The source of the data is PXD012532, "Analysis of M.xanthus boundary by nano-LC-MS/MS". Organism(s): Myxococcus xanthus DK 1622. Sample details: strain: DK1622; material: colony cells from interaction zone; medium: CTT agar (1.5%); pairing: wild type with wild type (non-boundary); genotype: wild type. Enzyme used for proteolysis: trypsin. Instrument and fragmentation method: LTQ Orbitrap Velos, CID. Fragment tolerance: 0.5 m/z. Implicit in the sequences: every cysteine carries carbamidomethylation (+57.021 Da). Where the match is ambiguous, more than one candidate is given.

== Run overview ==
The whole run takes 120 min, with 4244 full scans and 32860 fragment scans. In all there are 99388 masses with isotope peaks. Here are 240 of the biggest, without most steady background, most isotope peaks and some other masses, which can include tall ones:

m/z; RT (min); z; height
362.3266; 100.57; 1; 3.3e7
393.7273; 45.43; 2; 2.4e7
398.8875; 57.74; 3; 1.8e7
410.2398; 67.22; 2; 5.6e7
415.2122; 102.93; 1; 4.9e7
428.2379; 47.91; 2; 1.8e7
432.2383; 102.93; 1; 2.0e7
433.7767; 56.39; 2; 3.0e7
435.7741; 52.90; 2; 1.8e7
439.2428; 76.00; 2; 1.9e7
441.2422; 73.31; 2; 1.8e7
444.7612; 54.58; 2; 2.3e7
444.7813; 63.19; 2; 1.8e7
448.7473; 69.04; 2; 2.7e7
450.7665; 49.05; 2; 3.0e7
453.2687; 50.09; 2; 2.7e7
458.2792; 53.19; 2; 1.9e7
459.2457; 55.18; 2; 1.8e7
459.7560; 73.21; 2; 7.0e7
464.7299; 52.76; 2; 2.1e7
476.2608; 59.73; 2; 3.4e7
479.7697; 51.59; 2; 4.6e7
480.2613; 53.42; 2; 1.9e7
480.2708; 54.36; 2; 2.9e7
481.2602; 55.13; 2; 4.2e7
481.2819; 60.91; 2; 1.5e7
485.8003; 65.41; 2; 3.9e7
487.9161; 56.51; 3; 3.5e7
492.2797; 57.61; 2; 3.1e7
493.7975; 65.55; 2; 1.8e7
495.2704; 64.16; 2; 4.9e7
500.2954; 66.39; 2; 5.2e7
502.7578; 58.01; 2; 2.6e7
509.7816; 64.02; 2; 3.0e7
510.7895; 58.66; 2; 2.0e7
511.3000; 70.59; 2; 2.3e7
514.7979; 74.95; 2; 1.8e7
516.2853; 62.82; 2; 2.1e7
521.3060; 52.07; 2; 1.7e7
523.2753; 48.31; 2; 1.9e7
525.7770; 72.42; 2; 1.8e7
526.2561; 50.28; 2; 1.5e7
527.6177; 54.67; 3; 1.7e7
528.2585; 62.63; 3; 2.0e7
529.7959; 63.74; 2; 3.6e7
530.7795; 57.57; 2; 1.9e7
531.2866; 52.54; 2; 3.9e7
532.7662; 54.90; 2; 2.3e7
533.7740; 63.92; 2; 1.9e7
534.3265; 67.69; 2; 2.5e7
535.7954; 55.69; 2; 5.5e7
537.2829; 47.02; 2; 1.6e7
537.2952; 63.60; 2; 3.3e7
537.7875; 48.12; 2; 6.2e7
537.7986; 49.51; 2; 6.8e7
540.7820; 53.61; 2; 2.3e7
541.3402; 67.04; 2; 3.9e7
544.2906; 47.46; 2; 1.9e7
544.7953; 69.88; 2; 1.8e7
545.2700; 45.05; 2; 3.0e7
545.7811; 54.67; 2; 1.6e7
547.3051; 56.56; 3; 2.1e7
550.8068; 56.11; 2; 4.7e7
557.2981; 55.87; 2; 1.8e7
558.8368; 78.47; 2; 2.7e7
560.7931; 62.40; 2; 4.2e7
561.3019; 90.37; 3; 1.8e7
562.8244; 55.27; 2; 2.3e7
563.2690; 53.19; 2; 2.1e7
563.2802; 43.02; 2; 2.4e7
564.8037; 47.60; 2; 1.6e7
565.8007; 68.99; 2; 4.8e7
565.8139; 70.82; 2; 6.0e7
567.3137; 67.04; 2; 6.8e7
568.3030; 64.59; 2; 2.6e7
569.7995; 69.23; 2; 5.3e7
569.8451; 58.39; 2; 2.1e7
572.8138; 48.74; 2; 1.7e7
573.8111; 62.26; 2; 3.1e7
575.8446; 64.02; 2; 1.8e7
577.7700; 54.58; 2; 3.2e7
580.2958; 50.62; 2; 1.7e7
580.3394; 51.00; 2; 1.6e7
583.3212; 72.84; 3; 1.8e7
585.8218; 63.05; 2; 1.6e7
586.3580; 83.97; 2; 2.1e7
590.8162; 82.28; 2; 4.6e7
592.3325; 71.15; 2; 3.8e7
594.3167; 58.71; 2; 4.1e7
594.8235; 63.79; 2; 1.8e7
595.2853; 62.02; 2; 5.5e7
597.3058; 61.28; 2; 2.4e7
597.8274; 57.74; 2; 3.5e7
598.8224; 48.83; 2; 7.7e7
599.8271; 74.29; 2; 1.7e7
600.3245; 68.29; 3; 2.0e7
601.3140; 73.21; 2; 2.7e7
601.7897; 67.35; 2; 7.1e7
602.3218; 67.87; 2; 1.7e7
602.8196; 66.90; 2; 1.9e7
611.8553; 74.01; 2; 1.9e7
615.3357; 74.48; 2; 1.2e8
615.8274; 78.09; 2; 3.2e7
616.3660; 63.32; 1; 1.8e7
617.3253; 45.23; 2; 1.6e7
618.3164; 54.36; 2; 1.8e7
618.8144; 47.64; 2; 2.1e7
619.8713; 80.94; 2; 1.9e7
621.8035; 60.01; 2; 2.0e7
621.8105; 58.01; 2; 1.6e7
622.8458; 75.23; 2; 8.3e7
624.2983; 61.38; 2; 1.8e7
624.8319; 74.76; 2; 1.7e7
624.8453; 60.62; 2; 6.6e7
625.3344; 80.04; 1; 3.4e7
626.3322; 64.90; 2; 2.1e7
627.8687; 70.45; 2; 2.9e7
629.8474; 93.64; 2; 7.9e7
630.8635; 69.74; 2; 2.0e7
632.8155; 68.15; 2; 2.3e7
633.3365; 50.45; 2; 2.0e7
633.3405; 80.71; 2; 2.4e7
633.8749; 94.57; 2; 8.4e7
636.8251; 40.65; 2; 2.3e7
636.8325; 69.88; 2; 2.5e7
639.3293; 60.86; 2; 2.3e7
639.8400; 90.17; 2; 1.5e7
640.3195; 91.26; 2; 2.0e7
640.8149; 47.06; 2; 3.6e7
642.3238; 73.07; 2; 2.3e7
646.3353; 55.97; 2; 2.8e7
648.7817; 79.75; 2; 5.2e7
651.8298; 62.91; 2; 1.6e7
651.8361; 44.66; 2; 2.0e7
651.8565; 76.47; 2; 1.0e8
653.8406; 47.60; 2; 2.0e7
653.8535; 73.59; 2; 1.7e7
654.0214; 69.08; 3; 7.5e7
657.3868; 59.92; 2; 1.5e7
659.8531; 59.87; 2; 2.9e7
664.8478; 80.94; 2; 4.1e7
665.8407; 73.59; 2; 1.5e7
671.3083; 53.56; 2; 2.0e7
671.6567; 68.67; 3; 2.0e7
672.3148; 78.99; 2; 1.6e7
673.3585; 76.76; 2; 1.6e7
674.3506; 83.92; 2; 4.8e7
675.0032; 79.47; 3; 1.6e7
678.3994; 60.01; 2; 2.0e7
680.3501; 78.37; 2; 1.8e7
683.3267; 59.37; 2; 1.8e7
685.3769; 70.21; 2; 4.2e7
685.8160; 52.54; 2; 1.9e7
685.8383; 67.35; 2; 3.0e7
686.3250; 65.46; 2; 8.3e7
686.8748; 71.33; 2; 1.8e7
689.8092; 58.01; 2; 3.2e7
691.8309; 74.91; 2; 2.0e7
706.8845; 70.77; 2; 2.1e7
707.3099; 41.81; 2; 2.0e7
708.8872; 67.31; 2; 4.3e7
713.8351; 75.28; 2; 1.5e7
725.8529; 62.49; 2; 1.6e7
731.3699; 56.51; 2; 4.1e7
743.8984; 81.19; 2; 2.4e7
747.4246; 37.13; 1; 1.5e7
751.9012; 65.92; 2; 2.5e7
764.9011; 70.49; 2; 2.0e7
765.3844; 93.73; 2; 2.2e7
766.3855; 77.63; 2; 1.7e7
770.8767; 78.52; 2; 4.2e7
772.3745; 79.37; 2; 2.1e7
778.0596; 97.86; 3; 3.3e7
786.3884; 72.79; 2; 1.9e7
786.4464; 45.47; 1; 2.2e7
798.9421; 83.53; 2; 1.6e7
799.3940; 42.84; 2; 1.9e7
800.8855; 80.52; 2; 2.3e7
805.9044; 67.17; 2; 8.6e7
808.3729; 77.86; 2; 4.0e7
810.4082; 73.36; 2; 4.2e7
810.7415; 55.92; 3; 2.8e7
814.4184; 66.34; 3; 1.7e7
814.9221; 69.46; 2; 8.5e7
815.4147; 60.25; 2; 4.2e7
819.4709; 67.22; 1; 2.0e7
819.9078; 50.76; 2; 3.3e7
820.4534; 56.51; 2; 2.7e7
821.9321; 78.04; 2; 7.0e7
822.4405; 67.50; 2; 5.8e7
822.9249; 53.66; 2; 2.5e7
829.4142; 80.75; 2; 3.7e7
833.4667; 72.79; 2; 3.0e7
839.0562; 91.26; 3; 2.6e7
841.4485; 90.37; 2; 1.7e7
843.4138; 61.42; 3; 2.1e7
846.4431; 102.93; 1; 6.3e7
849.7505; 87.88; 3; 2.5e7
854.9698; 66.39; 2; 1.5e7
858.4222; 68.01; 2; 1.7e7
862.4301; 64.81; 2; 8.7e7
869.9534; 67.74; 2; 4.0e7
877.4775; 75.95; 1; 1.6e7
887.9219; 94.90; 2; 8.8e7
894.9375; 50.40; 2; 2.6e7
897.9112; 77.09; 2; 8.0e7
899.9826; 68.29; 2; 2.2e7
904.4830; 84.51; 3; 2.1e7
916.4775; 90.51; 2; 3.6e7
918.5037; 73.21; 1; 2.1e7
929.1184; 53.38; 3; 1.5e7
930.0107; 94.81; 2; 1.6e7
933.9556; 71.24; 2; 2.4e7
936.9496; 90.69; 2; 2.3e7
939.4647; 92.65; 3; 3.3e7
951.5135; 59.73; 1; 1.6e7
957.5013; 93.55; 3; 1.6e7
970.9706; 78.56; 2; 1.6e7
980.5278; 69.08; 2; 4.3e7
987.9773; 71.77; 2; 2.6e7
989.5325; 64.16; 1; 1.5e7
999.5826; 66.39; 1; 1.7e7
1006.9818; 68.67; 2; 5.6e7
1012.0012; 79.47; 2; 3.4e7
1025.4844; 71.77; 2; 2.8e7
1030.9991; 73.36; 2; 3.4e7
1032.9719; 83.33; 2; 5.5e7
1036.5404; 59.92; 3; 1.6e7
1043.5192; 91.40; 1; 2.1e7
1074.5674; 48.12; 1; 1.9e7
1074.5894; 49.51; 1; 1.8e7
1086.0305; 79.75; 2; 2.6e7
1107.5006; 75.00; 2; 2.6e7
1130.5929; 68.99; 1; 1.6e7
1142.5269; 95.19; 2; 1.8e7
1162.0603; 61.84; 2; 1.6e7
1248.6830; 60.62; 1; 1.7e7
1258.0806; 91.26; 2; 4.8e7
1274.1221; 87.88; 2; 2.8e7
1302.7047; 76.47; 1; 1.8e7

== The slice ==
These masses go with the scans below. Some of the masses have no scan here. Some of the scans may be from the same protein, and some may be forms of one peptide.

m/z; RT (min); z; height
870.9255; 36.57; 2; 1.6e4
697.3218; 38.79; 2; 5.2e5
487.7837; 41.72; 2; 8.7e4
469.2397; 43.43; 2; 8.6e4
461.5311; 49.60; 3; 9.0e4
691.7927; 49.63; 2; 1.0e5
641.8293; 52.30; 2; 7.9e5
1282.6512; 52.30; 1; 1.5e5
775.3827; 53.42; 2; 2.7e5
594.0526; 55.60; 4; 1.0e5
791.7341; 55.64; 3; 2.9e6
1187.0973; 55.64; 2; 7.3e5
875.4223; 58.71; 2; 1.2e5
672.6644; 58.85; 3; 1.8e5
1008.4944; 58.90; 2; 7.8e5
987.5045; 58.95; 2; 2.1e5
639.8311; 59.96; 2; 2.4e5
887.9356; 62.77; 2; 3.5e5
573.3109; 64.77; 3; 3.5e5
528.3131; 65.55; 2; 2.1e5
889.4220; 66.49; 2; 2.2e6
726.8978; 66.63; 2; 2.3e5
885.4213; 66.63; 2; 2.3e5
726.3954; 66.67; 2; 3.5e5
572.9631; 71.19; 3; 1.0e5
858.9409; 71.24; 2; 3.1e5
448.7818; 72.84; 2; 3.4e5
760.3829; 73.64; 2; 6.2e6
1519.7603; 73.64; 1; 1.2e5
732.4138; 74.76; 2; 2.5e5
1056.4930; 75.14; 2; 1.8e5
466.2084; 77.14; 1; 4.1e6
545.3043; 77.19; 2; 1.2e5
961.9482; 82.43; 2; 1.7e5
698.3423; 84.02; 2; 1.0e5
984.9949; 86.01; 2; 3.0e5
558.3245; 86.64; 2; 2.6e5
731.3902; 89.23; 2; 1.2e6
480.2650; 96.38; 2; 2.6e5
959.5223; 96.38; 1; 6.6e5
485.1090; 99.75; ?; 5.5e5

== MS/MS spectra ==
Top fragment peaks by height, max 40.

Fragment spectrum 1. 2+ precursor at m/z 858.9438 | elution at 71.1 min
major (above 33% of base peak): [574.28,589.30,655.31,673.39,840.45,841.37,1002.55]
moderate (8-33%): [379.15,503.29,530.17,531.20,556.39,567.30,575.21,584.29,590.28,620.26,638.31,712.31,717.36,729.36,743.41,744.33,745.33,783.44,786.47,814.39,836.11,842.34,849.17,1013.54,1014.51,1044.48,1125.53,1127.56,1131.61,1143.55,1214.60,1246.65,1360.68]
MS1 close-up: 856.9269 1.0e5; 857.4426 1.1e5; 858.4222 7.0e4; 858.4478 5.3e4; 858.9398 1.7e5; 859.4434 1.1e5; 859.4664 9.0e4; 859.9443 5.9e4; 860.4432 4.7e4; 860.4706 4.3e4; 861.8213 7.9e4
Candidate: VGSLNDESELVATNLR 0.99
From: Tetratricopeptide repeat protein (MXAN_3438, Q1D6T8)
Peak labels: y4 (503.29); y5 +A (574.28); y6 +V (673.39); y7 +L (786.47); y9 +SE (1002.55); y10 +E (1131.61); y11 +D (1246.65); y12 +N (1360.68); b10 (1044.48); b11 +V (1143.55); b12 +A (1214.60); y5-H2O (556.39); b11-H2O (1125.53); y5 13C (575.21)

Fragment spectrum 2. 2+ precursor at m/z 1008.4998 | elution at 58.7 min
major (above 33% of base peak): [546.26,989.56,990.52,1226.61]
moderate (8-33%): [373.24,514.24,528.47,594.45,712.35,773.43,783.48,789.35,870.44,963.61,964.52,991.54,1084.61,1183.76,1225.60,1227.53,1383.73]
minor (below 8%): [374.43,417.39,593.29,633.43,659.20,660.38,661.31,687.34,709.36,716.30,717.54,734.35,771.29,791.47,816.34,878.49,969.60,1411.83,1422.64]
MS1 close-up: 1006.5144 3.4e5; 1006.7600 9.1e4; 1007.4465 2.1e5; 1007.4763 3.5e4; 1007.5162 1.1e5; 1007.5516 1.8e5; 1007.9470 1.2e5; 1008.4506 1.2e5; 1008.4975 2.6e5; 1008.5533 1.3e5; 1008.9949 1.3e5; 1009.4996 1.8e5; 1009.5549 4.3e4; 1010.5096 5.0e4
Candidate: TCSANVTVVDVSAPTPGANR 0.99
From: Lipoprotein (MXAN_7000, Q1CWW0)
Peak labels: y4 (417.39); y5 +P (514.24); y7 +PT (712.35); y8 +A (783.48); y9 +S (870.44); y10 +V (969.60); y11 +D (1084.61); y12 +V (1183.76); b6 (633.43); b7 +T (734.35); b7-H2O (716.30); b7-NH3 (717.54); b8-NH3 (816.34); y14 or b14-H2O (1383.73)

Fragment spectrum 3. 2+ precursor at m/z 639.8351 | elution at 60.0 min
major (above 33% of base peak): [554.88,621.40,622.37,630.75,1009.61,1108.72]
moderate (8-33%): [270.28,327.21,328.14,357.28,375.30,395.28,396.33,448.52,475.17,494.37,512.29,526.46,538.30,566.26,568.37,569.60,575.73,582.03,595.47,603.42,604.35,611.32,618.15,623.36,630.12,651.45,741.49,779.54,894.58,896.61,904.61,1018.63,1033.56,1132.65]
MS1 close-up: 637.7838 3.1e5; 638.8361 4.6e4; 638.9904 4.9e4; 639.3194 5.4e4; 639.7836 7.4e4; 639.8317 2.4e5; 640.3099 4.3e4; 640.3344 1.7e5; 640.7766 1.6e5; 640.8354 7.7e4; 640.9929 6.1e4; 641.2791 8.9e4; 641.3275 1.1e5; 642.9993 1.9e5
Candidate: AVVDDQLYEVK 0.99
From: ABC transporter, periplasmic substrate-binding protein (MXAN_6042, Q1CZJ6)
Peak labels: y3 +EVK (375.30); y4 +Y (538.30); y5 +L (651.45); y6 +Q (779.54); y7 +D (894.58); y8 +D (1009.61); y9 +V (1108.72); y9++ (554.88); y10++ +V (604.35); b3 +AVV (270.28); b7 (741.49); b8 +Y (904.61); b9 +E (1033.56); b10 +V (1132.65); b6-NH3 (611.32); a4 or y3-H2O (357.28); parent-H2O++ (630.75)

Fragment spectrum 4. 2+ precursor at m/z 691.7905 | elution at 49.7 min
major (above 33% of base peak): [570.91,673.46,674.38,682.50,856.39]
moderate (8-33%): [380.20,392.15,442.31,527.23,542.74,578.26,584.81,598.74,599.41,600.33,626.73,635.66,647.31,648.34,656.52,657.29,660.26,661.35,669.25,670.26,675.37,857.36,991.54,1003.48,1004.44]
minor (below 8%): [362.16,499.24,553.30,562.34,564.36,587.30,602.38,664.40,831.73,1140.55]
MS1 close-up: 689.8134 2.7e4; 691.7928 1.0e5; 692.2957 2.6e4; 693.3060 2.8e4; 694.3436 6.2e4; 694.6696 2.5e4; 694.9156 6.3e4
Candidate: IEHFGEYDGCR 0.99
From: Lipid A deacylase LpxR family protein (MXAN_3807, Q1D5T4)
Peak labels: y3 +GCR (392.15); y5 +YD (670.26); y7 +GE (856.39); y8 +F (1003.48); y9 +H (1140.55); y9++ (570.91); b3 +IEH (380.20); b4 +F (527.23); b8 (991.54); b3-H2O (362.16); a4 (499.24); parent-H2O++ (682.50); y7 13C (857.36); y8 13C (1004.44)

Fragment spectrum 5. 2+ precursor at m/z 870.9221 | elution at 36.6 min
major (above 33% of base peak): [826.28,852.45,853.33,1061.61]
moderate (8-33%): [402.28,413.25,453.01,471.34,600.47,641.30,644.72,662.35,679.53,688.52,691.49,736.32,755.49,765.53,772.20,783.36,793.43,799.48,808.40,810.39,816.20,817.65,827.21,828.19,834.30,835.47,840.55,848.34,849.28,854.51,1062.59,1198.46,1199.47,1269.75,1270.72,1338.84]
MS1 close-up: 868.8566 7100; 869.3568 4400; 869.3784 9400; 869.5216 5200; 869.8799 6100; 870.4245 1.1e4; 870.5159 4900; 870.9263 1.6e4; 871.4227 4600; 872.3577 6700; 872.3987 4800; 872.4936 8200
Candidate: GTQALAHGSTGAGNDQVR picked at isotope +1 0.98
From: argininosuccinate synthase (argG, Q1D261)
Peak labels: y3 +QVR (402.28); y6 +GND (688.52); y11 (1061.61); y12 +H (1198.46); y13 +A (1269.75); b5 (471.34); b7 +AH (679.53); b8 +G (736.32); b15 (1338.84); y8-NH3 (799.48); b7-NH3 (662.35); y11 13C (1062.59); y12 13C (1199.47)

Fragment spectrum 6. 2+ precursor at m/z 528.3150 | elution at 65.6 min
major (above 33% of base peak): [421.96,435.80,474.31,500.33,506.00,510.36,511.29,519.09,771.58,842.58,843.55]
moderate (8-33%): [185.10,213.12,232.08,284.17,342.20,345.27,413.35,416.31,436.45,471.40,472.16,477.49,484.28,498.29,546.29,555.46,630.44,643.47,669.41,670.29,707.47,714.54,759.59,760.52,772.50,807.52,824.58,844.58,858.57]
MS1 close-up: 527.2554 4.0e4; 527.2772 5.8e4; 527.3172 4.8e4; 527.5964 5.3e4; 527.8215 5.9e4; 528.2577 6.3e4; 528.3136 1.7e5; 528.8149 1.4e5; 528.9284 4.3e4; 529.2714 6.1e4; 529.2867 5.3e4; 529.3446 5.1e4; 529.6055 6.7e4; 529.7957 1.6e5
Candidate: LVEALNALGR 0.99
From: argininosuccinate synthase (argG, Q1D261)
Peak labels: y2 +GR (232.08); y3 +L (345.27); y4 +A (416.31); y6 +LN (643.47); y7 +A (714.54); y8 +E (843.55); b2 +LV (213.12); b3 +E (342.20); b4 +A (413.35); b8 (824.58); b8-NH3 (807.52); parent-H2O++ (519.09); y8 13C (844.58)

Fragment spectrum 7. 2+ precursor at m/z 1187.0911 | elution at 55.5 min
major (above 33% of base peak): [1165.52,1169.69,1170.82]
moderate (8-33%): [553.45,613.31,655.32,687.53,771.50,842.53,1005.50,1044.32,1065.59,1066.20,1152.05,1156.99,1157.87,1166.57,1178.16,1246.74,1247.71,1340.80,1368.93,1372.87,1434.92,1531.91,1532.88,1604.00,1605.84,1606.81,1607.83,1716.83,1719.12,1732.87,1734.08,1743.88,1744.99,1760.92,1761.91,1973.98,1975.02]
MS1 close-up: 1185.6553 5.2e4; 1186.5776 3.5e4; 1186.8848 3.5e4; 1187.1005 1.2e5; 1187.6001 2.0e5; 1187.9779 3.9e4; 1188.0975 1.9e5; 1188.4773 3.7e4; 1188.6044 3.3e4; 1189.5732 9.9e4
Candidate: NERPTGIGNSTAAVYAGTPGAGGVR 0.90
From: Lipoprotein (MXAN_7000, Q1CWW0)
Peak labels: y7 (613.31); y9 +GT (771.50); y10 +A (842.53); y11 +Y (1005.50); y14 +AAV (1246.74); y16 +ST (1434.92); y18 +GN (1605.84); y19 +I (1719.12); y22 +PTG (1973.98); y23++ +R (1065.59); b6 (655.32); b14 (1368.93); b15 +Y (1531.91); b18 +AGT (1760.92); b18-NH3 (1743.88); a14 (1340.80); a18 (1732.87); parent-H2O++ (1178.16); y14 13C (1247.71); b15 13C (1532.88); b18-NH3 13C (1744.99); b18 13C (1761.91); y22 13C (1975.02)

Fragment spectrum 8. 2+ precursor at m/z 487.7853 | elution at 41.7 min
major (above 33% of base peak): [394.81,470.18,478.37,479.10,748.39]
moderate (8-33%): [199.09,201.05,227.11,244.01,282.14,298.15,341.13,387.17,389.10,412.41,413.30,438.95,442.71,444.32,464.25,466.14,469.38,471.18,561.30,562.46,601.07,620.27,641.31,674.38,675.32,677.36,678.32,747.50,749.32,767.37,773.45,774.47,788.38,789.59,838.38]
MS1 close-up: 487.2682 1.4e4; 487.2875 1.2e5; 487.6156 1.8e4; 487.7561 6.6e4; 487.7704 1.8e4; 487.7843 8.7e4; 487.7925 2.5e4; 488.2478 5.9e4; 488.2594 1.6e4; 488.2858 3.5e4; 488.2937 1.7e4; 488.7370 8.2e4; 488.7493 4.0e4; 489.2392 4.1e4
Candidate: ILAGGVSTTR 0.99
From: D-beta-D-heptose 7-phosphate kinase (MXAN_4710, Q1D3A1)
Peak labels: y4 (464.25); y5++ +V (282.14); y6 +G (620.27); y7 +G (677.36); y8 +A (748.39); b2 +IL (227.11); b3 +A (298.15); b5 +GG (412.41); a2 (199.09); parent-H2O++ (478.37); y7 13C (678.32); y8 13C (749.32)

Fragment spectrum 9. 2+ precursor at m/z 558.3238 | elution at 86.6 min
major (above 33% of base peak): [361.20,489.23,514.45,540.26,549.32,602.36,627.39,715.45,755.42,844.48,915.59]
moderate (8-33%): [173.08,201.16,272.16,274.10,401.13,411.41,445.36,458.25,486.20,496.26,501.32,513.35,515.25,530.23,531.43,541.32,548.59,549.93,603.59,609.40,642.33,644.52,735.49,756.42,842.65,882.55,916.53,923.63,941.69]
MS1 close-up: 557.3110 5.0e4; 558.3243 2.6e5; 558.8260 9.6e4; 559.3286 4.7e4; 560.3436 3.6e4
Candidate: SLAEILQSVR 0.50 or SIAEILQSVR 0.50
From: ABC transporter, periplasmic substrate-binding protein (MXAN_6042, Q1CZJ6)
Peak labels under the best match: y2 +VR (274.10); y3 +S (361.20); y4 +Q (489.23); y5 +L (602.36); y6 +I (715.45); y7 +E (844.48); y8 +A (915.59); y8++ (458.25); b2 +SL (201.16); b3 +A (272.16); b4 +E (401.13); b6 +IL (627.39); b7 +Q (755.42); b5-H2O (496.26); b6-H2O (609.40); a2 (173.08); parent-H2O++ (549.32); b7 13C (756.42); y8 13C (916.53)

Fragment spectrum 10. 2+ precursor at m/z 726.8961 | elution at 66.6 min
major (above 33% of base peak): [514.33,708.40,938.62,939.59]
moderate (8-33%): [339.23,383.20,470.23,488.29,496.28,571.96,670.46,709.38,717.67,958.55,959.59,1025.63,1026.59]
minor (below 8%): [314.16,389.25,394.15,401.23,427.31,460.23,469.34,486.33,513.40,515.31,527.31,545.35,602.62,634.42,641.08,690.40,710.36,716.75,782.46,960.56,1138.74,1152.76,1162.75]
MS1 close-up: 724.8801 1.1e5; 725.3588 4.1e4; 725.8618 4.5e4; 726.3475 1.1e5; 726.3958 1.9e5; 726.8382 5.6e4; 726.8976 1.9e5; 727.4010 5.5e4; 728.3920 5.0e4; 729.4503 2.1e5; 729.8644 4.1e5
Candidate: ALELSPGNPALVDR picked at isotope +1 0.99
From: Tetratricopeptide repeat protein (MXAN_3438, Q1D6T8)
Peak labels: y3 +VDR (389.25); y6 +PAL (670.46); y9 +PGN (938.62); y9++ (470.23); y10 +S (1025.63); y10++ (513.40); y11 +L (1138.74); y12++ +E (634.42); b3 +ALE (314.16); b4 +L (427.31); b5 +S (514.33); b8 +PGN (782.46); b12 (1162.75); b5-H2O (496.28); a5 (486.33); parent-H2O++ (717.67); b5 13C (515.31); y9 13C (939.59); y10 13C (1026.59)

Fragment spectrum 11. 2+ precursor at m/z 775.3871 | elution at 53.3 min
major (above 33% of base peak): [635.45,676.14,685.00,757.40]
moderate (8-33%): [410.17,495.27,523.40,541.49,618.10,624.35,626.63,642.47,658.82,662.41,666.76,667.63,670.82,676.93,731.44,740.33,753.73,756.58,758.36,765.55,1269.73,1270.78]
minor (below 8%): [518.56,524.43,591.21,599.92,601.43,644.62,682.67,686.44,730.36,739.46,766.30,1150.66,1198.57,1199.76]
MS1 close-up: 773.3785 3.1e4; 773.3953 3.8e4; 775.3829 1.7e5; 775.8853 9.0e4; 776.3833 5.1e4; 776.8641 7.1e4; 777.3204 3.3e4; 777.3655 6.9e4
Candidate: NERPTGIGNSTAAVY 0.50
From: Lipoprotein (MXAN_7000, Q1CWW0), if the peptide is right
Peak labels: y12 (1150.66); b12 (1198.57); b12++ (599.92); b13 +A (1269.73); b13++ (635.45); b14++ +V (685.00); a7 (740.33); b12 13C (1199.76); b13 13C (1270.78)

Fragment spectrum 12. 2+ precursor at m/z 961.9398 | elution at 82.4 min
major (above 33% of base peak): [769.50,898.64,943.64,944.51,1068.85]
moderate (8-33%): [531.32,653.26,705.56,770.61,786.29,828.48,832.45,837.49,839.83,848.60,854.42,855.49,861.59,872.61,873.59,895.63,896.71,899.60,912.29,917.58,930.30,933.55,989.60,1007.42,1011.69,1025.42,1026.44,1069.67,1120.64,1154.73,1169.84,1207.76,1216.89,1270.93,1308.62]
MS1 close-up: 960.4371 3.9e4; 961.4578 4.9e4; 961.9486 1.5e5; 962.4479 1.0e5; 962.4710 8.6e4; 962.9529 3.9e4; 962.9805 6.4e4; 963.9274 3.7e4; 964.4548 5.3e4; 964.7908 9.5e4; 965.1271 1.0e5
Candidate: MMDCDTTGIEPDIALIK 0.90
From: Vitamin B12-dependent ribonucleotide reductase (MXAN_2925, Q1D887)
Peak labels: y7 (769.50); y8 +E (898.64); y9 +I (1011.69); y10 +G (1068.85); y11 +T (1169.84); y12 +T (1270.93); b5 (653.26); b8 +TTG (912.29); b9 +I (1025.42); b7-H2O (837.49); b9-H2O (1007.42); y7 13C (770.61); y8 13C (899.60); b9 13C (1026.44); y10 13C (1069.67)

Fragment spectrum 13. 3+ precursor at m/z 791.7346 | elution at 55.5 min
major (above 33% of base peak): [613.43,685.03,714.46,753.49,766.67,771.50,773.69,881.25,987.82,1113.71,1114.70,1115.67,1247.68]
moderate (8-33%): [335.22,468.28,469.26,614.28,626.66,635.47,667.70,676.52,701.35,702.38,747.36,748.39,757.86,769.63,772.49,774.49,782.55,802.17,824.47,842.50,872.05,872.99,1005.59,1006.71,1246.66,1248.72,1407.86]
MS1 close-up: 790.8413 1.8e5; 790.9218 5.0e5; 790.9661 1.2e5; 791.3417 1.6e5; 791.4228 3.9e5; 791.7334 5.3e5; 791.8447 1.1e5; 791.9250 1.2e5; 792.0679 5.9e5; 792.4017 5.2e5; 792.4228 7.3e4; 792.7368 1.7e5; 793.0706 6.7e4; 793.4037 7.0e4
The same neutral mass as scan 7, at another charge and at about the same time. Shared peaks include scan 7's y7, y9, y10, y11 and y14.
Candidate: NERPTGIGNSTAAVYAGTPGAGGVR 0.90
From: Lipoprotein (MXAN_7000, Q1CWW0)
Peak labels: y7 (613.43); y8 +T (714.46); y9 +G (771.50); y10 +A (842.50); y11 +Y (1005.59); y14 +AAV (1246.66); y22++ (987.82); b13++ (635.47); b14++ +V (685.03); b15++ +Y (766.67); b16++ +A (802.17); b18++ +GT (881.25); y10-H2O (824.47); b18-H2O++ (872.05); y9-H2O or y24+++ (753.49); y7 13C (614.28); y9 13C (772.49); y11 13C (1006.71)

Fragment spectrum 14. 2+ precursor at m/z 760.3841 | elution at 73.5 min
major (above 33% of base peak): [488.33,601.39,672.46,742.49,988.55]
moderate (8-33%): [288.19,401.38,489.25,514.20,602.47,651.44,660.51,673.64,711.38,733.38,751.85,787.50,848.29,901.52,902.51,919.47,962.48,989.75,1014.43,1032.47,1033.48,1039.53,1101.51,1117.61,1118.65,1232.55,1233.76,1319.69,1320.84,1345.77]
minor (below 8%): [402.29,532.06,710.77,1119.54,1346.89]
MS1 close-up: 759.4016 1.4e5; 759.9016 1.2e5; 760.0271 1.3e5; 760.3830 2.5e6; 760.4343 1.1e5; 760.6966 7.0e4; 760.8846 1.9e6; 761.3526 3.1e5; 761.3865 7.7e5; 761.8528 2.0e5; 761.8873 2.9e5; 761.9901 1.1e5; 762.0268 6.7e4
Candidate: VTSDESNDALSLLR 0.99
From: Lipoprotein (MXAN_7000, Q1CWW0)
Peak labels: y3 +LLR (401.38); y4 +S (488.33); y5 +L (601.39); y6 +A (672.46); y7 +D (787.50); y8 +N (901.52); y9 +S (988.55); y10 +E (1117.61); y12 +SD (1319.69); y12++ (660.51); y13++ +T (710.77); b5 (532.06); b7 +SN (733.38); b8 +D (848.29); b9 +A (919.47); b10 +L (1032.47); b13 +SLL (1345.77); y12-H2O++ (651.44); b5-H2O (514.20); b10-H2O (1014.43); b11-H2O (1101.51); b3 or y2 (288.19); b12 or y11 (1232.55); y3 13C (402.29); y4 13C (489.25); y5 13C (602.47); y6 13C (673.64); y8 13C (902.51); y9 13C (989.75); b10 13C (1033.48); y10 13C (1118.65); y12 13C (1320.84); b13 13C (1346.89)

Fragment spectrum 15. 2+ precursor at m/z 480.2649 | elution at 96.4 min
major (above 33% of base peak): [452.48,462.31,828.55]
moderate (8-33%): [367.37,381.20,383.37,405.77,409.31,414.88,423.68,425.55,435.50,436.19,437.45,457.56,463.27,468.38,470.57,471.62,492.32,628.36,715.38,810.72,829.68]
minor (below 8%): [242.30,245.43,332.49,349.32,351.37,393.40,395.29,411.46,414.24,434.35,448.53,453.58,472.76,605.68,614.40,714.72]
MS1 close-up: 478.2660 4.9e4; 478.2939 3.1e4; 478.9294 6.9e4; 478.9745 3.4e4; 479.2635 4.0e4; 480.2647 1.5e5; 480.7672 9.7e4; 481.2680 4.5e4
Candidate: SPGLLCSLL 0.99
From: Lipoprotein (MXAN_7000, Q1CWW0)
Peak labels: y2 +LL (245.43); y4 +CS (492.32); b3 +SPG (242.30); b5 +LL (468.38); b6 +C (628.36); b7 +S (715.38); b8 +L (828.55); parent-H2O++ (471.62); b8 13C (829.68)

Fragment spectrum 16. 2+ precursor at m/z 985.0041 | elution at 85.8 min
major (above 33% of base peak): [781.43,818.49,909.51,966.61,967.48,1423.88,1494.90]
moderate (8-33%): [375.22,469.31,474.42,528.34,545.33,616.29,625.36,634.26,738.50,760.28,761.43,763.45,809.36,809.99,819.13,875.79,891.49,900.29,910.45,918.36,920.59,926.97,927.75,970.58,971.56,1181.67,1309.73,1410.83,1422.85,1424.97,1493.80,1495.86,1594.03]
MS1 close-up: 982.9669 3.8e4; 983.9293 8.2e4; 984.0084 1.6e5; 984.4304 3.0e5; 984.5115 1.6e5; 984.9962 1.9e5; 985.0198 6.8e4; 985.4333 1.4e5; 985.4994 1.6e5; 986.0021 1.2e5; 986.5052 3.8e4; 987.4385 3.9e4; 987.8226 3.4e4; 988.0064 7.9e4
Candidate: LGYPQTQSQDIISYLDK 0.99
From: Vitamin B12-dependent ribonucleotide reductase (MXAN_2925, Q1D887)
Peak labels: y3 +LDK (375.22); y5 +SY (625.36); y6 +I (738.50); y8 +DI (966.61); y10 +SQ (1181.67); y11 +Q (1309.73); y12 +T (1410.83); y14++ +PQ (818.49); y15++ +Y (900.29)

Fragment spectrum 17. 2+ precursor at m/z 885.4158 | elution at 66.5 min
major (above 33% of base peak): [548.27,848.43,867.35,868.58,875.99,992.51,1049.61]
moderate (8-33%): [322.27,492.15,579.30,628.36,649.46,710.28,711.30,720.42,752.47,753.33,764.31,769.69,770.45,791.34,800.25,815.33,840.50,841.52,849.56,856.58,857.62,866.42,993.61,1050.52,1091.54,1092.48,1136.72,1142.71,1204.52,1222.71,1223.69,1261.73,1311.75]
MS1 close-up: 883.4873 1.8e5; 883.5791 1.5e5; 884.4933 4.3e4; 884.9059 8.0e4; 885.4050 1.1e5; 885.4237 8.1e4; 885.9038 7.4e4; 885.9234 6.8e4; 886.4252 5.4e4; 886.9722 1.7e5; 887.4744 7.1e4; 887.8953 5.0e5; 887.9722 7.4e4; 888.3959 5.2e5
Candidate: TYDEGLGDAGAATPLYR 0.99
From: Tetratricopeptide repeat protein (MXAN_3438, Q1D6T8)
Peak labels: y4 (548.27); y5 +T (649.46); y6 +A (720.42); y7 +A (791.34); y8 +G (848.43); y11 +GDA (1091.54); y13 +GL (1261.73); b4-NH3 (492.15); b13-H2O or y12 (1204.52); parent-H2O++ (875.99); y8 13C (849.56); y11 13C (1092.48)

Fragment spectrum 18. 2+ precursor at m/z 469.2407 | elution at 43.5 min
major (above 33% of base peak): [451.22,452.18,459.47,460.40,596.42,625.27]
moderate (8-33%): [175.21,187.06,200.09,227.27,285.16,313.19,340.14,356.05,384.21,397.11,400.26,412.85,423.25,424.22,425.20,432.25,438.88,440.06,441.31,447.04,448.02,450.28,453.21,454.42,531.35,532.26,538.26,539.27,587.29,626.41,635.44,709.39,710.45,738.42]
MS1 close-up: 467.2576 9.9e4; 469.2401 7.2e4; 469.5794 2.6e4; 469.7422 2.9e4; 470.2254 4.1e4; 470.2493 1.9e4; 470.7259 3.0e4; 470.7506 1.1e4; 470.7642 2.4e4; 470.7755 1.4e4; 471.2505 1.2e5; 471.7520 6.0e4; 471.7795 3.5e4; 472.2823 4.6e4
Candidate: AGAISAYER 0.99
From: Tetratricopeptide repeat protein (MXAN_3438, Q1D6T8)
Peak labels: y1 +R (175.21); y4 +AYE (538.26); y5 +S (625.27); y6 +I (738.42); b3 +AGA (200.09); b4 +I (313.19); b5 +S (400.26); a4 (285.16); parent-H2O++ (460.40); y4 13C (539.27); y5 13C (626.41)

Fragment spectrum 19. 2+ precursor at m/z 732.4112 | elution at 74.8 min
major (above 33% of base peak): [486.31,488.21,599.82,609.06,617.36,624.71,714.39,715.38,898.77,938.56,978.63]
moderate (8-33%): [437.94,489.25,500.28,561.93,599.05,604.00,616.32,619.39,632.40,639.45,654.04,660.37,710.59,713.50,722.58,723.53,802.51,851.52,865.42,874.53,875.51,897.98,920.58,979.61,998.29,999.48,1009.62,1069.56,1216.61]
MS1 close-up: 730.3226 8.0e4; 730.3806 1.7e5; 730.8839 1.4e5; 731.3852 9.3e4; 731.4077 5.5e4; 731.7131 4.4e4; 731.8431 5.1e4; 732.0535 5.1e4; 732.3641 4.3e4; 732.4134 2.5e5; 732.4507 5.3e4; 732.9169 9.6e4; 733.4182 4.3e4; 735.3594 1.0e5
Candidate: ILDLASDHLPTIR 0.98
From: Tetratricopeptide repeat protein (MXAN_3438, Q1D6T8)
Peak labels: y4 (486.31); y7 +DHL (851.52); y8 +S (938.56); y9 +A (1009.62); y10++ +L (561.93); y11++ +D (619.39); b8 (865.42); b9 +L (978.63); y8-H2O (920.58); parent-H2O++ (723.53); b9 13C (979.61)

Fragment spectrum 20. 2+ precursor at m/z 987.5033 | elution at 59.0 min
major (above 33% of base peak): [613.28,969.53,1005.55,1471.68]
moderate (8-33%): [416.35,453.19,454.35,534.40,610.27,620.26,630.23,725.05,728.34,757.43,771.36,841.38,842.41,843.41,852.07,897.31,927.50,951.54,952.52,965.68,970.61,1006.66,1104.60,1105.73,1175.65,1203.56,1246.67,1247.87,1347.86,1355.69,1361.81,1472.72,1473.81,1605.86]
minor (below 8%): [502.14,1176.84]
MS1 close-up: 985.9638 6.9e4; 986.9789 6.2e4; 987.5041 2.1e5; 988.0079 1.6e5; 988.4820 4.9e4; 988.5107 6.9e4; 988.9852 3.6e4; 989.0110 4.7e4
Against scan 7, the neutral mass is about 399.18 Da lighter. Recurring here: scan 7's y7, y9, y11, y14 and y18. Shifted by that mass: that scan's b14 to 969.53 (b11 here), b18 to 1361.81 (b15 here).
Candidate: PTGIGNSTAAVYAGTPGAGGVR 0.90
From: Lipoprotein (MXAN_7000, Q1CWW0)
Peak labels: y7 (613.28); y9 +GT (771.36); y11 +YA (1005.55); y12 +V (1104.60); y13 +A (1175.65); y14 +A (1246.67); y15 +T (1347.86); y18 +GNS (1605.86); b8 (728.34); b11 +AAV (969.53); b13 +YA (1203.56); b15 +GT (1361.81); b7-NH3 (610.27); b11-H2O (951.54); y10 or a10 (842.41); b11 13C (970.61); y11 13C (1006.66); y12 13C (1105.73); y13 13C (1176.84); y14 13C (1247.87)

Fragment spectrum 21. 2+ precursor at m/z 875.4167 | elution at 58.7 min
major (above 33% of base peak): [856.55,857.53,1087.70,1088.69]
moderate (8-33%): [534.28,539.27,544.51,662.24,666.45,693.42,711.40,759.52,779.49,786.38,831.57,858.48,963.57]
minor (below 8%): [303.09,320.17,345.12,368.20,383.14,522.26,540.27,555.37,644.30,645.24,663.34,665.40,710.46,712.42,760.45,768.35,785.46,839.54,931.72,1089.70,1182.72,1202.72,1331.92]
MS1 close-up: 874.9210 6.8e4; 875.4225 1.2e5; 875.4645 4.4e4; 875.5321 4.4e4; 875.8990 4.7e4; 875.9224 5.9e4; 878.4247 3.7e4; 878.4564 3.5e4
Candidate: SQEMADPPNPLLSGHR picked at isotope +1 0.65 or SQEMADPPN(deam)PLLSGHR 0.15
From: Lipid A deacylase LpxR family protein (MXAN_3807, Q1D5T4), if the peptide is right
Peak labels under the best match: y7 (779.49); y10 +PPN (1087.70); y10++ (544.51); y11 +D (1202.72); y15++ (831.57); b3 +SQE (345.12); b6 +MAD (662.24); b7 +P (759.52); b8 +P (856.55); y6-NH3 (665.40); b6-H2O (644.30); b6-NH3 (645.24); b8-NH3 (839.54); b6 13C (663.34); b7 13C (760.45); y10 13C (1088.69)

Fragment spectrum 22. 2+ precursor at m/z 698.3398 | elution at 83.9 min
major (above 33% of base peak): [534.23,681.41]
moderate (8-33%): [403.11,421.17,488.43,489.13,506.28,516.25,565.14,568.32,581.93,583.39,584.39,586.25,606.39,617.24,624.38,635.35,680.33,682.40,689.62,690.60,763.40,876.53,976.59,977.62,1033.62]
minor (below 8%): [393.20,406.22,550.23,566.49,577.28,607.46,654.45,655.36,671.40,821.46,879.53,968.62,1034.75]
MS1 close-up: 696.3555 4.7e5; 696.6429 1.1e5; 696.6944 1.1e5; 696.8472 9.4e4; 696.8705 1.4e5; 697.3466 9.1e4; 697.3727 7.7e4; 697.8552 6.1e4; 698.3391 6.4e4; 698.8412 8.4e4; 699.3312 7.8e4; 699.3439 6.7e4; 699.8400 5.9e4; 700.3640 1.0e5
Candidate: DLEAFLTSSQER 0.90
From: argininosuccinate synthase (argG, Q1D261)
Peak labels: y5 (606.39); b6-H2O (671.40); parent-H2O++ (689.62)

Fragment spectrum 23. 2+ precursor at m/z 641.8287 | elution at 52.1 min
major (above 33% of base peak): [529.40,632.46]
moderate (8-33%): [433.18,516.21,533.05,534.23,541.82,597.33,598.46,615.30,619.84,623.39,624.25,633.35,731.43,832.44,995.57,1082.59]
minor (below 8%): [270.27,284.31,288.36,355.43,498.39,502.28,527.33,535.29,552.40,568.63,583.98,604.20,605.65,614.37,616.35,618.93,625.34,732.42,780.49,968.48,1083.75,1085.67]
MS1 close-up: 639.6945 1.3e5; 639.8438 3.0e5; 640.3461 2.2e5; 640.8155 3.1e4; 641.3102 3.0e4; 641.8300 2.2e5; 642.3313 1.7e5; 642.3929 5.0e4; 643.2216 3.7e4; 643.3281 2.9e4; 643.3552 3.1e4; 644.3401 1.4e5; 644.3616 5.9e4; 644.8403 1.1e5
Candidate: SLSYTVPEGTTK 0.99
From: Lipoprotein (MXAN_7000, Q1CWW0)
Peak labels: y6 (632.46); y7 +V (731.43); y8 +T (832.44); y9 +Y (995.57); y9++ (498.39); y10 +S (1082.59); y10++ (541.82); b5 (552.40); y6-H2O (614.37); y6-NH3 (615.30); y10-H2O++ (533.05); b3-H2O (270.27); b4-H2O (433.18); a6 (623.39); y6-NH3 13C (616.35); y7 13C (732.42); y10 13C (1083.75)

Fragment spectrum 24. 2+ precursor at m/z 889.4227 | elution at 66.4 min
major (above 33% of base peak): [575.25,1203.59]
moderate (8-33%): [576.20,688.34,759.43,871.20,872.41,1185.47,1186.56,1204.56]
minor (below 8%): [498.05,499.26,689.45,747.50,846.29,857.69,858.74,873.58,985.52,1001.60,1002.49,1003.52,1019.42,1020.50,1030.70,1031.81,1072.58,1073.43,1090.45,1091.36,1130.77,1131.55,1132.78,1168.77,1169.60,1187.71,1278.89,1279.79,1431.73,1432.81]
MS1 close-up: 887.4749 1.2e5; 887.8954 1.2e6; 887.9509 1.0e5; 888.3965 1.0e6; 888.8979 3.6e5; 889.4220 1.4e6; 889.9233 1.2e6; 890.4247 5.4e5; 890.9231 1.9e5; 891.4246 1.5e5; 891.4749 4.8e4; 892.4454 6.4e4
Candidate: TP(ox)GEASSELMAIRDER 0.35
From: Lipid A deacylase LpxR family protein (MXAN_3807, Q1D5T4), if the peptide is right
Peak labels: y4 (575.25); y5 +I (688.34); y6 +A (759.43); b10 (1019.42); b11 +A (1090.45); b12 +I (1203.59); y8-H2O (985.52); b11-H2O (1072.58); b11-NH3 (1073.43); b12-H2O (1185.47); b12-NH3 (1186.56); y4 13C (576.20); b11 13C (1091.36); b12-NH3 13C (1187.71); b12 13C (1204.56)

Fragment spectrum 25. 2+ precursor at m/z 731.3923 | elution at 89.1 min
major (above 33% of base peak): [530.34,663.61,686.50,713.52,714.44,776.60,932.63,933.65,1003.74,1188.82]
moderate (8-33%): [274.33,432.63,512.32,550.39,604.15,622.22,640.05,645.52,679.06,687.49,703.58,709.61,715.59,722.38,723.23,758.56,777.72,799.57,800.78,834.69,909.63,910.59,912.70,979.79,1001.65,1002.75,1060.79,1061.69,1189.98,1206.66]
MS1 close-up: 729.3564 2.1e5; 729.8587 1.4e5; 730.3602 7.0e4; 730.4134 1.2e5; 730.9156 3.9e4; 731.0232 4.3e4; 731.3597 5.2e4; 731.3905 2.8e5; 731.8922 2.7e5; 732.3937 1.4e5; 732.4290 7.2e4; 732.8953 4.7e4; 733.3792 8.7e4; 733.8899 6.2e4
Candidate: unassigned

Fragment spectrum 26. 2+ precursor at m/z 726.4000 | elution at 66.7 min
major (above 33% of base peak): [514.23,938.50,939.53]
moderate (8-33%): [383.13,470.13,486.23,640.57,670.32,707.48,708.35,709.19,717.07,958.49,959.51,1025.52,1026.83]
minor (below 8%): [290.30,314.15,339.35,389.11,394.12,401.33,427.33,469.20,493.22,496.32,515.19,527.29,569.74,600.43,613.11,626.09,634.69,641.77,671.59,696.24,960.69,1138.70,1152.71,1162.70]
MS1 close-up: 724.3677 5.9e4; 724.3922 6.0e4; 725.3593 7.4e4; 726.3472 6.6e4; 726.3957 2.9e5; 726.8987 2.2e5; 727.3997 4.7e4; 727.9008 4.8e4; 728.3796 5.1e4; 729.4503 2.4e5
Candidate: ALELSPGNPALVDR 0.99
From: Tetratricopeptide repeat protein (MXAN_3438, Q1D6T8)
Peak labels: y2 +DR (290.30); y3 +V (389.11); y6 +PAL (670.32); y9 +PGN (938.50); y9++ (470.13); y10 +S (1025.52); y11 +L (1138.70); y11++ (569.74); b3 +ALE (314.15); b4 +L (427.33); b5 +S (514.23); b12 (1162.70); b5-H2O (496.32); a5 (486.23); b5 13C (515.19); y9 13C (939.53)

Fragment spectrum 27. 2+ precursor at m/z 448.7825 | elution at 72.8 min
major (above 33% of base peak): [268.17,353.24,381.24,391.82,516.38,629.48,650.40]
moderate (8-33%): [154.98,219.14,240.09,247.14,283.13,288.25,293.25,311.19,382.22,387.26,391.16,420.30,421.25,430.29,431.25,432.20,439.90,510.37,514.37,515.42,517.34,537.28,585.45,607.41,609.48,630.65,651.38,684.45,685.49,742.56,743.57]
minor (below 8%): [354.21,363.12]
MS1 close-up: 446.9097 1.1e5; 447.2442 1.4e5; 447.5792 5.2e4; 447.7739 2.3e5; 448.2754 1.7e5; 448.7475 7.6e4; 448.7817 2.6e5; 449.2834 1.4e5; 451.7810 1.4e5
Candidate: GPLLEVLR 0.99
From: Tetratricopeptide repeat protein (MXAN_3438, Q1D6T8)
Peak labels: y2 +LR (288.25); y3 +V (387.26); y4 +E (516.38); y5 +L (629.48); y6 +L (742.56); y7++ +P (420.30); b2 +GP (154.98); b3 +L (268.17); b4 +L (381.24); b5 +E (510.37); b6 +V (609.48); parent-H2O++ (439.90); b4 13C (382.22); y4 13C (517.34); y5 13C (630.65); y6 13C (743.57)

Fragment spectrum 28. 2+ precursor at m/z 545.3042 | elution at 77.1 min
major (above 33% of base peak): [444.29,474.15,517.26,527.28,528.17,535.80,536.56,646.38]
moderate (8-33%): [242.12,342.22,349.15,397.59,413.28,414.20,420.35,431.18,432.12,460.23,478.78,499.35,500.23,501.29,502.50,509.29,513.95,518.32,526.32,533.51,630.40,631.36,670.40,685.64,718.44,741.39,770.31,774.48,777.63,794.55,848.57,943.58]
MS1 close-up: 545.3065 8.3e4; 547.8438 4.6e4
Candidate: SDLQLLAAMK 0.99
From: Tetratricopeptide repeat protein (MXAN_3438, Q1D6T8)
Peak labels: y3 +AMK (349.15); y4 +A (420.35); y5 +L (533.51); y6 +L (646.38); y7 +Q (774.48); b4 (444.29); b6 +LL (670.40); b7 +A (741.39); b9 +AM (943.58); b8-H2O (794.55)

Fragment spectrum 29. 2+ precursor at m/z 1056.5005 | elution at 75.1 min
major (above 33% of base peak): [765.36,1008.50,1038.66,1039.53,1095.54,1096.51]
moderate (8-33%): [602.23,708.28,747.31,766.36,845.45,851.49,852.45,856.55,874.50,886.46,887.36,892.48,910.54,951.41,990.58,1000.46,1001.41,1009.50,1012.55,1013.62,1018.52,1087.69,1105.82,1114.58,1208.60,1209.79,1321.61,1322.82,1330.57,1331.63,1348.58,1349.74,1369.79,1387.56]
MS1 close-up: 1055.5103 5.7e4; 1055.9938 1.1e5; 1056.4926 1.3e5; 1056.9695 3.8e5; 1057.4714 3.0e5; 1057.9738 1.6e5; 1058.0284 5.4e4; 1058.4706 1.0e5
Candidate: FQAESYGSQDLGEGLAAAAAR 0.60
From: Enoyl-CoA hydratase/isomerase family protein (MXAN_6608, Q1CXZ7), if the peptide is right
Peak labels: y10 (886.46); y12 +DL (1114.58); b6-H2O (708.28); b7-H2O (765.36); b10-H2O (1095.54); b11-H2O (1208.60); b10-H2O 13C (1096.51); b11-H2O 13C (1209.79)

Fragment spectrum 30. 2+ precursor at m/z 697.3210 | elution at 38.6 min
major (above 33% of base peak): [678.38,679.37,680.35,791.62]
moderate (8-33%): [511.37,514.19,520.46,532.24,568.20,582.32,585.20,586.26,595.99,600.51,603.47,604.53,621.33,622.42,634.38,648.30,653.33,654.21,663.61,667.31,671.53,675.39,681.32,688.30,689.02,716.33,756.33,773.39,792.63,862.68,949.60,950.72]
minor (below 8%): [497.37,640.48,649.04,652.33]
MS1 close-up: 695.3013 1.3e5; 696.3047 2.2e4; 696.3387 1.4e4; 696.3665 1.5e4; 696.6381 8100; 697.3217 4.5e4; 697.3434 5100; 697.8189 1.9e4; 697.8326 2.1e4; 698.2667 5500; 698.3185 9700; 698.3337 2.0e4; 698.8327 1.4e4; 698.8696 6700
Candidate: DASGNSAIGTCNVK 0.99
From: Lipoprotein (MXAN_7000, Q1CWW0)
Peak labels: y4 (520.46); y5 +T (621.33); y6 +G (678.38); y7 +I (791.62); y9 +SA (949.60); y12++ +SGN (604.53); b6 (532.24); b8 +AI (716.33); b9 +G (773.39); b6-H2O (514.19); b7-H2O (585.20); b7-NH3 (586.26); b9-NH3 (756.33); y7 13C (792.63); y9 13C (950.72)

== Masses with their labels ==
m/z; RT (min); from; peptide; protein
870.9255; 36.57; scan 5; GTQALAHGSTGAGNDQVR picked at isotope +1; argG
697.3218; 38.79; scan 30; DASGNSAIGTCNVK; Lipoprotein (Q1CWW0)
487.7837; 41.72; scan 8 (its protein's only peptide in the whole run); ILAGGVSTTR; D-beta-D-heptose 7-phosphate kinase (Q1D3A1) (rests on one peptide)
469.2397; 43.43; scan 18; AGAISAYER; Tetratricopeptide repeat protein (Q1D6T8)
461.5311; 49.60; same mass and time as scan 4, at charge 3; IEHFGEYDGCR; Lipid A deacylase LpxR family protein (Q1D5T4)
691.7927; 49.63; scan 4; IEHFGEYDGCR; Lipid A deacylase LpxR family protein (Q1D5T4)
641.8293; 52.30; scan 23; SLSYTVPEGTTK; Lipoprotein (Q1CWW0)
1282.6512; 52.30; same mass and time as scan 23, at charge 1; SLSYTVPEGTTK; Lipoprotein (Q1CWW0)
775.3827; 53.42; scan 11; NERPTGIGNSTAAVY (uncertain); Lipoprotein (Q1CWW0), if the peptide is right
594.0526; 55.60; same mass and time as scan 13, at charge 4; NERPTGIGNSTAAVYAGTPGAGGVR; Lipoprotein (Q1CWW0)
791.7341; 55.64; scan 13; NERPTGIGNSTAAVYAGTPGAGGVR; Lipoprotein (Q1CWW0)
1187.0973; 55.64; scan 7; NERPTGIGNSTAAVYAGTPGAGGVR; Lipoprotein (Q1CWW0)
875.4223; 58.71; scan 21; SQEMADPPNPLLSGHR picked at isotope +1 (uncertain); Lipid A deacylase LpxR family protein (Q1D5T4), if the peptide is right
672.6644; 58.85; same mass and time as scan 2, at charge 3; TCSANVTVVDVSAPTPGANR; Lipoprotein (Q1CWW0)
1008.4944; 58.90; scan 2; TCSANVTVVDVSAPTPGANR; Lipoprotein (Q1CWW0)
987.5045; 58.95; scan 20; PTGIGNSTAAVYAGTPGAGGVR; Lipoprotein (Q1CWW0)
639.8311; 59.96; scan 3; AVVDDQLYEVK; ABC transporter, periplasmic substrate-binding protein (Q1CZJ6)
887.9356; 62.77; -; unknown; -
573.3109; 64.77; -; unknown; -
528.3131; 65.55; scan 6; LVEALNALGR; argG
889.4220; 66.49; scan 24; TP(ox)GEASSELMAIRDER (only a guess); Lipid A deacylase LpxR family protein (Q1D5T4), if the peptide is right
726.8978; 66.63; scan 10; ALELSPGNPALVDR picked at isotope +1; Tetratricopeptide repeat protein (Q1D6T8)
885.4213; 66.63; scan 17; TYDEGLGDAGAATPLYR; Tetratricopeptide repeat protein (Q1D6T8)
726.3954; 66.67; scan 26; ALELSPGNPALVDR; Tetratricopeptide repeat protein (Q1D6T8)
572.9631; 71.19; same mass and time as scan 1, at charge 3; VGSLNDESELVATNLR; Tetratricopeptide repeat protein (Q1D6T8)
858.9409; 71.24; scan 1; VGSLNDESELVATNLR; Tetratricopeptide repeat protein (Q1D6T8)
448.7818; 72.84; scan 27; GPLLEVLR; Tetratricopeptide repeat protein (Q1D6T8)
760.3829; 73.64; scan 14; VTSDESNDALSLLR; Lipoprotein (Q1CWW0)
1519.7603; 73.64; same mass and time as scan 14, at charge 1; VTSDESNDALSLLR; Lipoprotein (Q1CWW0)
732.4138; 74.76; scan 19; ILDLASDHLPTIR; Tetratricopeptide repeat protein (Q1D6T8)
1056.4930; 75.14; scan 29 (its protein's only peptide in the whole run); FQAESYGSQDLGEGLAAAAAR (uncertain); Enoyl-CoA hydratase/isomerase family protein (Q1CXZ7), if the peptide is right (rests on one peptide)
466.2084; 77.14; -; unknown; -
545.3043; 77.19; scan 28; SDLQLLAAMK; Tetratricopeptide repeat protein (Q1D6T8)
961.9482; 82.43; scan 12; MMDCDTTGIEPDIALIK; Vitamin B12-dependent ribonucleotide reductase (Q1D887)
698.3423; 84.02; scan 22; DLEAFLTSSQER; argG
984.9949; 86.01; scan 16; LGYPQTQSQDIISYLDK; Vitamin B12-dependent ribonucleotide reductase (Q1D887)
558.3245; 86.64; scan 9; SLAEILQSVR (I or L uncertain); ABC transporter, periplasmic substrate-binding protein (Q1CZJ6)
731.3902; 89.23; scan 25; unknown; -
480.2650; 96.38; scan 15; SPGLLCSLL; Lipoprotein (Q1CWW0)
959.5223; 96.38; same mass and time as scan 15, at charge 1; SPGLLCSLL; Lipoprotein (Q1CWW0)
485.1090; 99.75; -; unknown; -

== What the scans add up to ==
- Scans 1, 10, 17, 18, 19, 26, 27 and 28: 7 peptides of Tetratricopeptide repeat protein (MXAN_3438, Q1D6T8). These scans cover residues 254-263, 352-367, 533-545, 596-604, 1234-1250, 1252-1265 and 1440-1447 of its 1692 residues.
- Scans 2, 7, 13, 14, 15, 20, 23 and 30: 7 peptides of Lipoprotein (MXAN_7000, Q1CWW0). These scans cover residues 69-93, 111-122, 221-240, 283-296, 335-348 and 376-384 of its 384 residues. Scan 11 may belong here too.
- Scans 3 and 9: 2 peptides of ABC transporter, periplasmic substrate-binding protein (MXAN_6042, Q1CZJ6). These scans cover residues 105-114 and 234-244 of its 289 residues.
- Scans 5, 6 and 22: 3 peptides of argininosuccinate synthase (argG, Q1D261). These scans cover residues 112-129, 239-248 and 322-333 of its 396 residues.
- Scans 12 and 16: 2 peptides of Vitamin B12-dependent ribonucleotide reductase (MXAN_2925, Q1D887). These scans cover residues 561-577 and 601-617 of its 930 residues.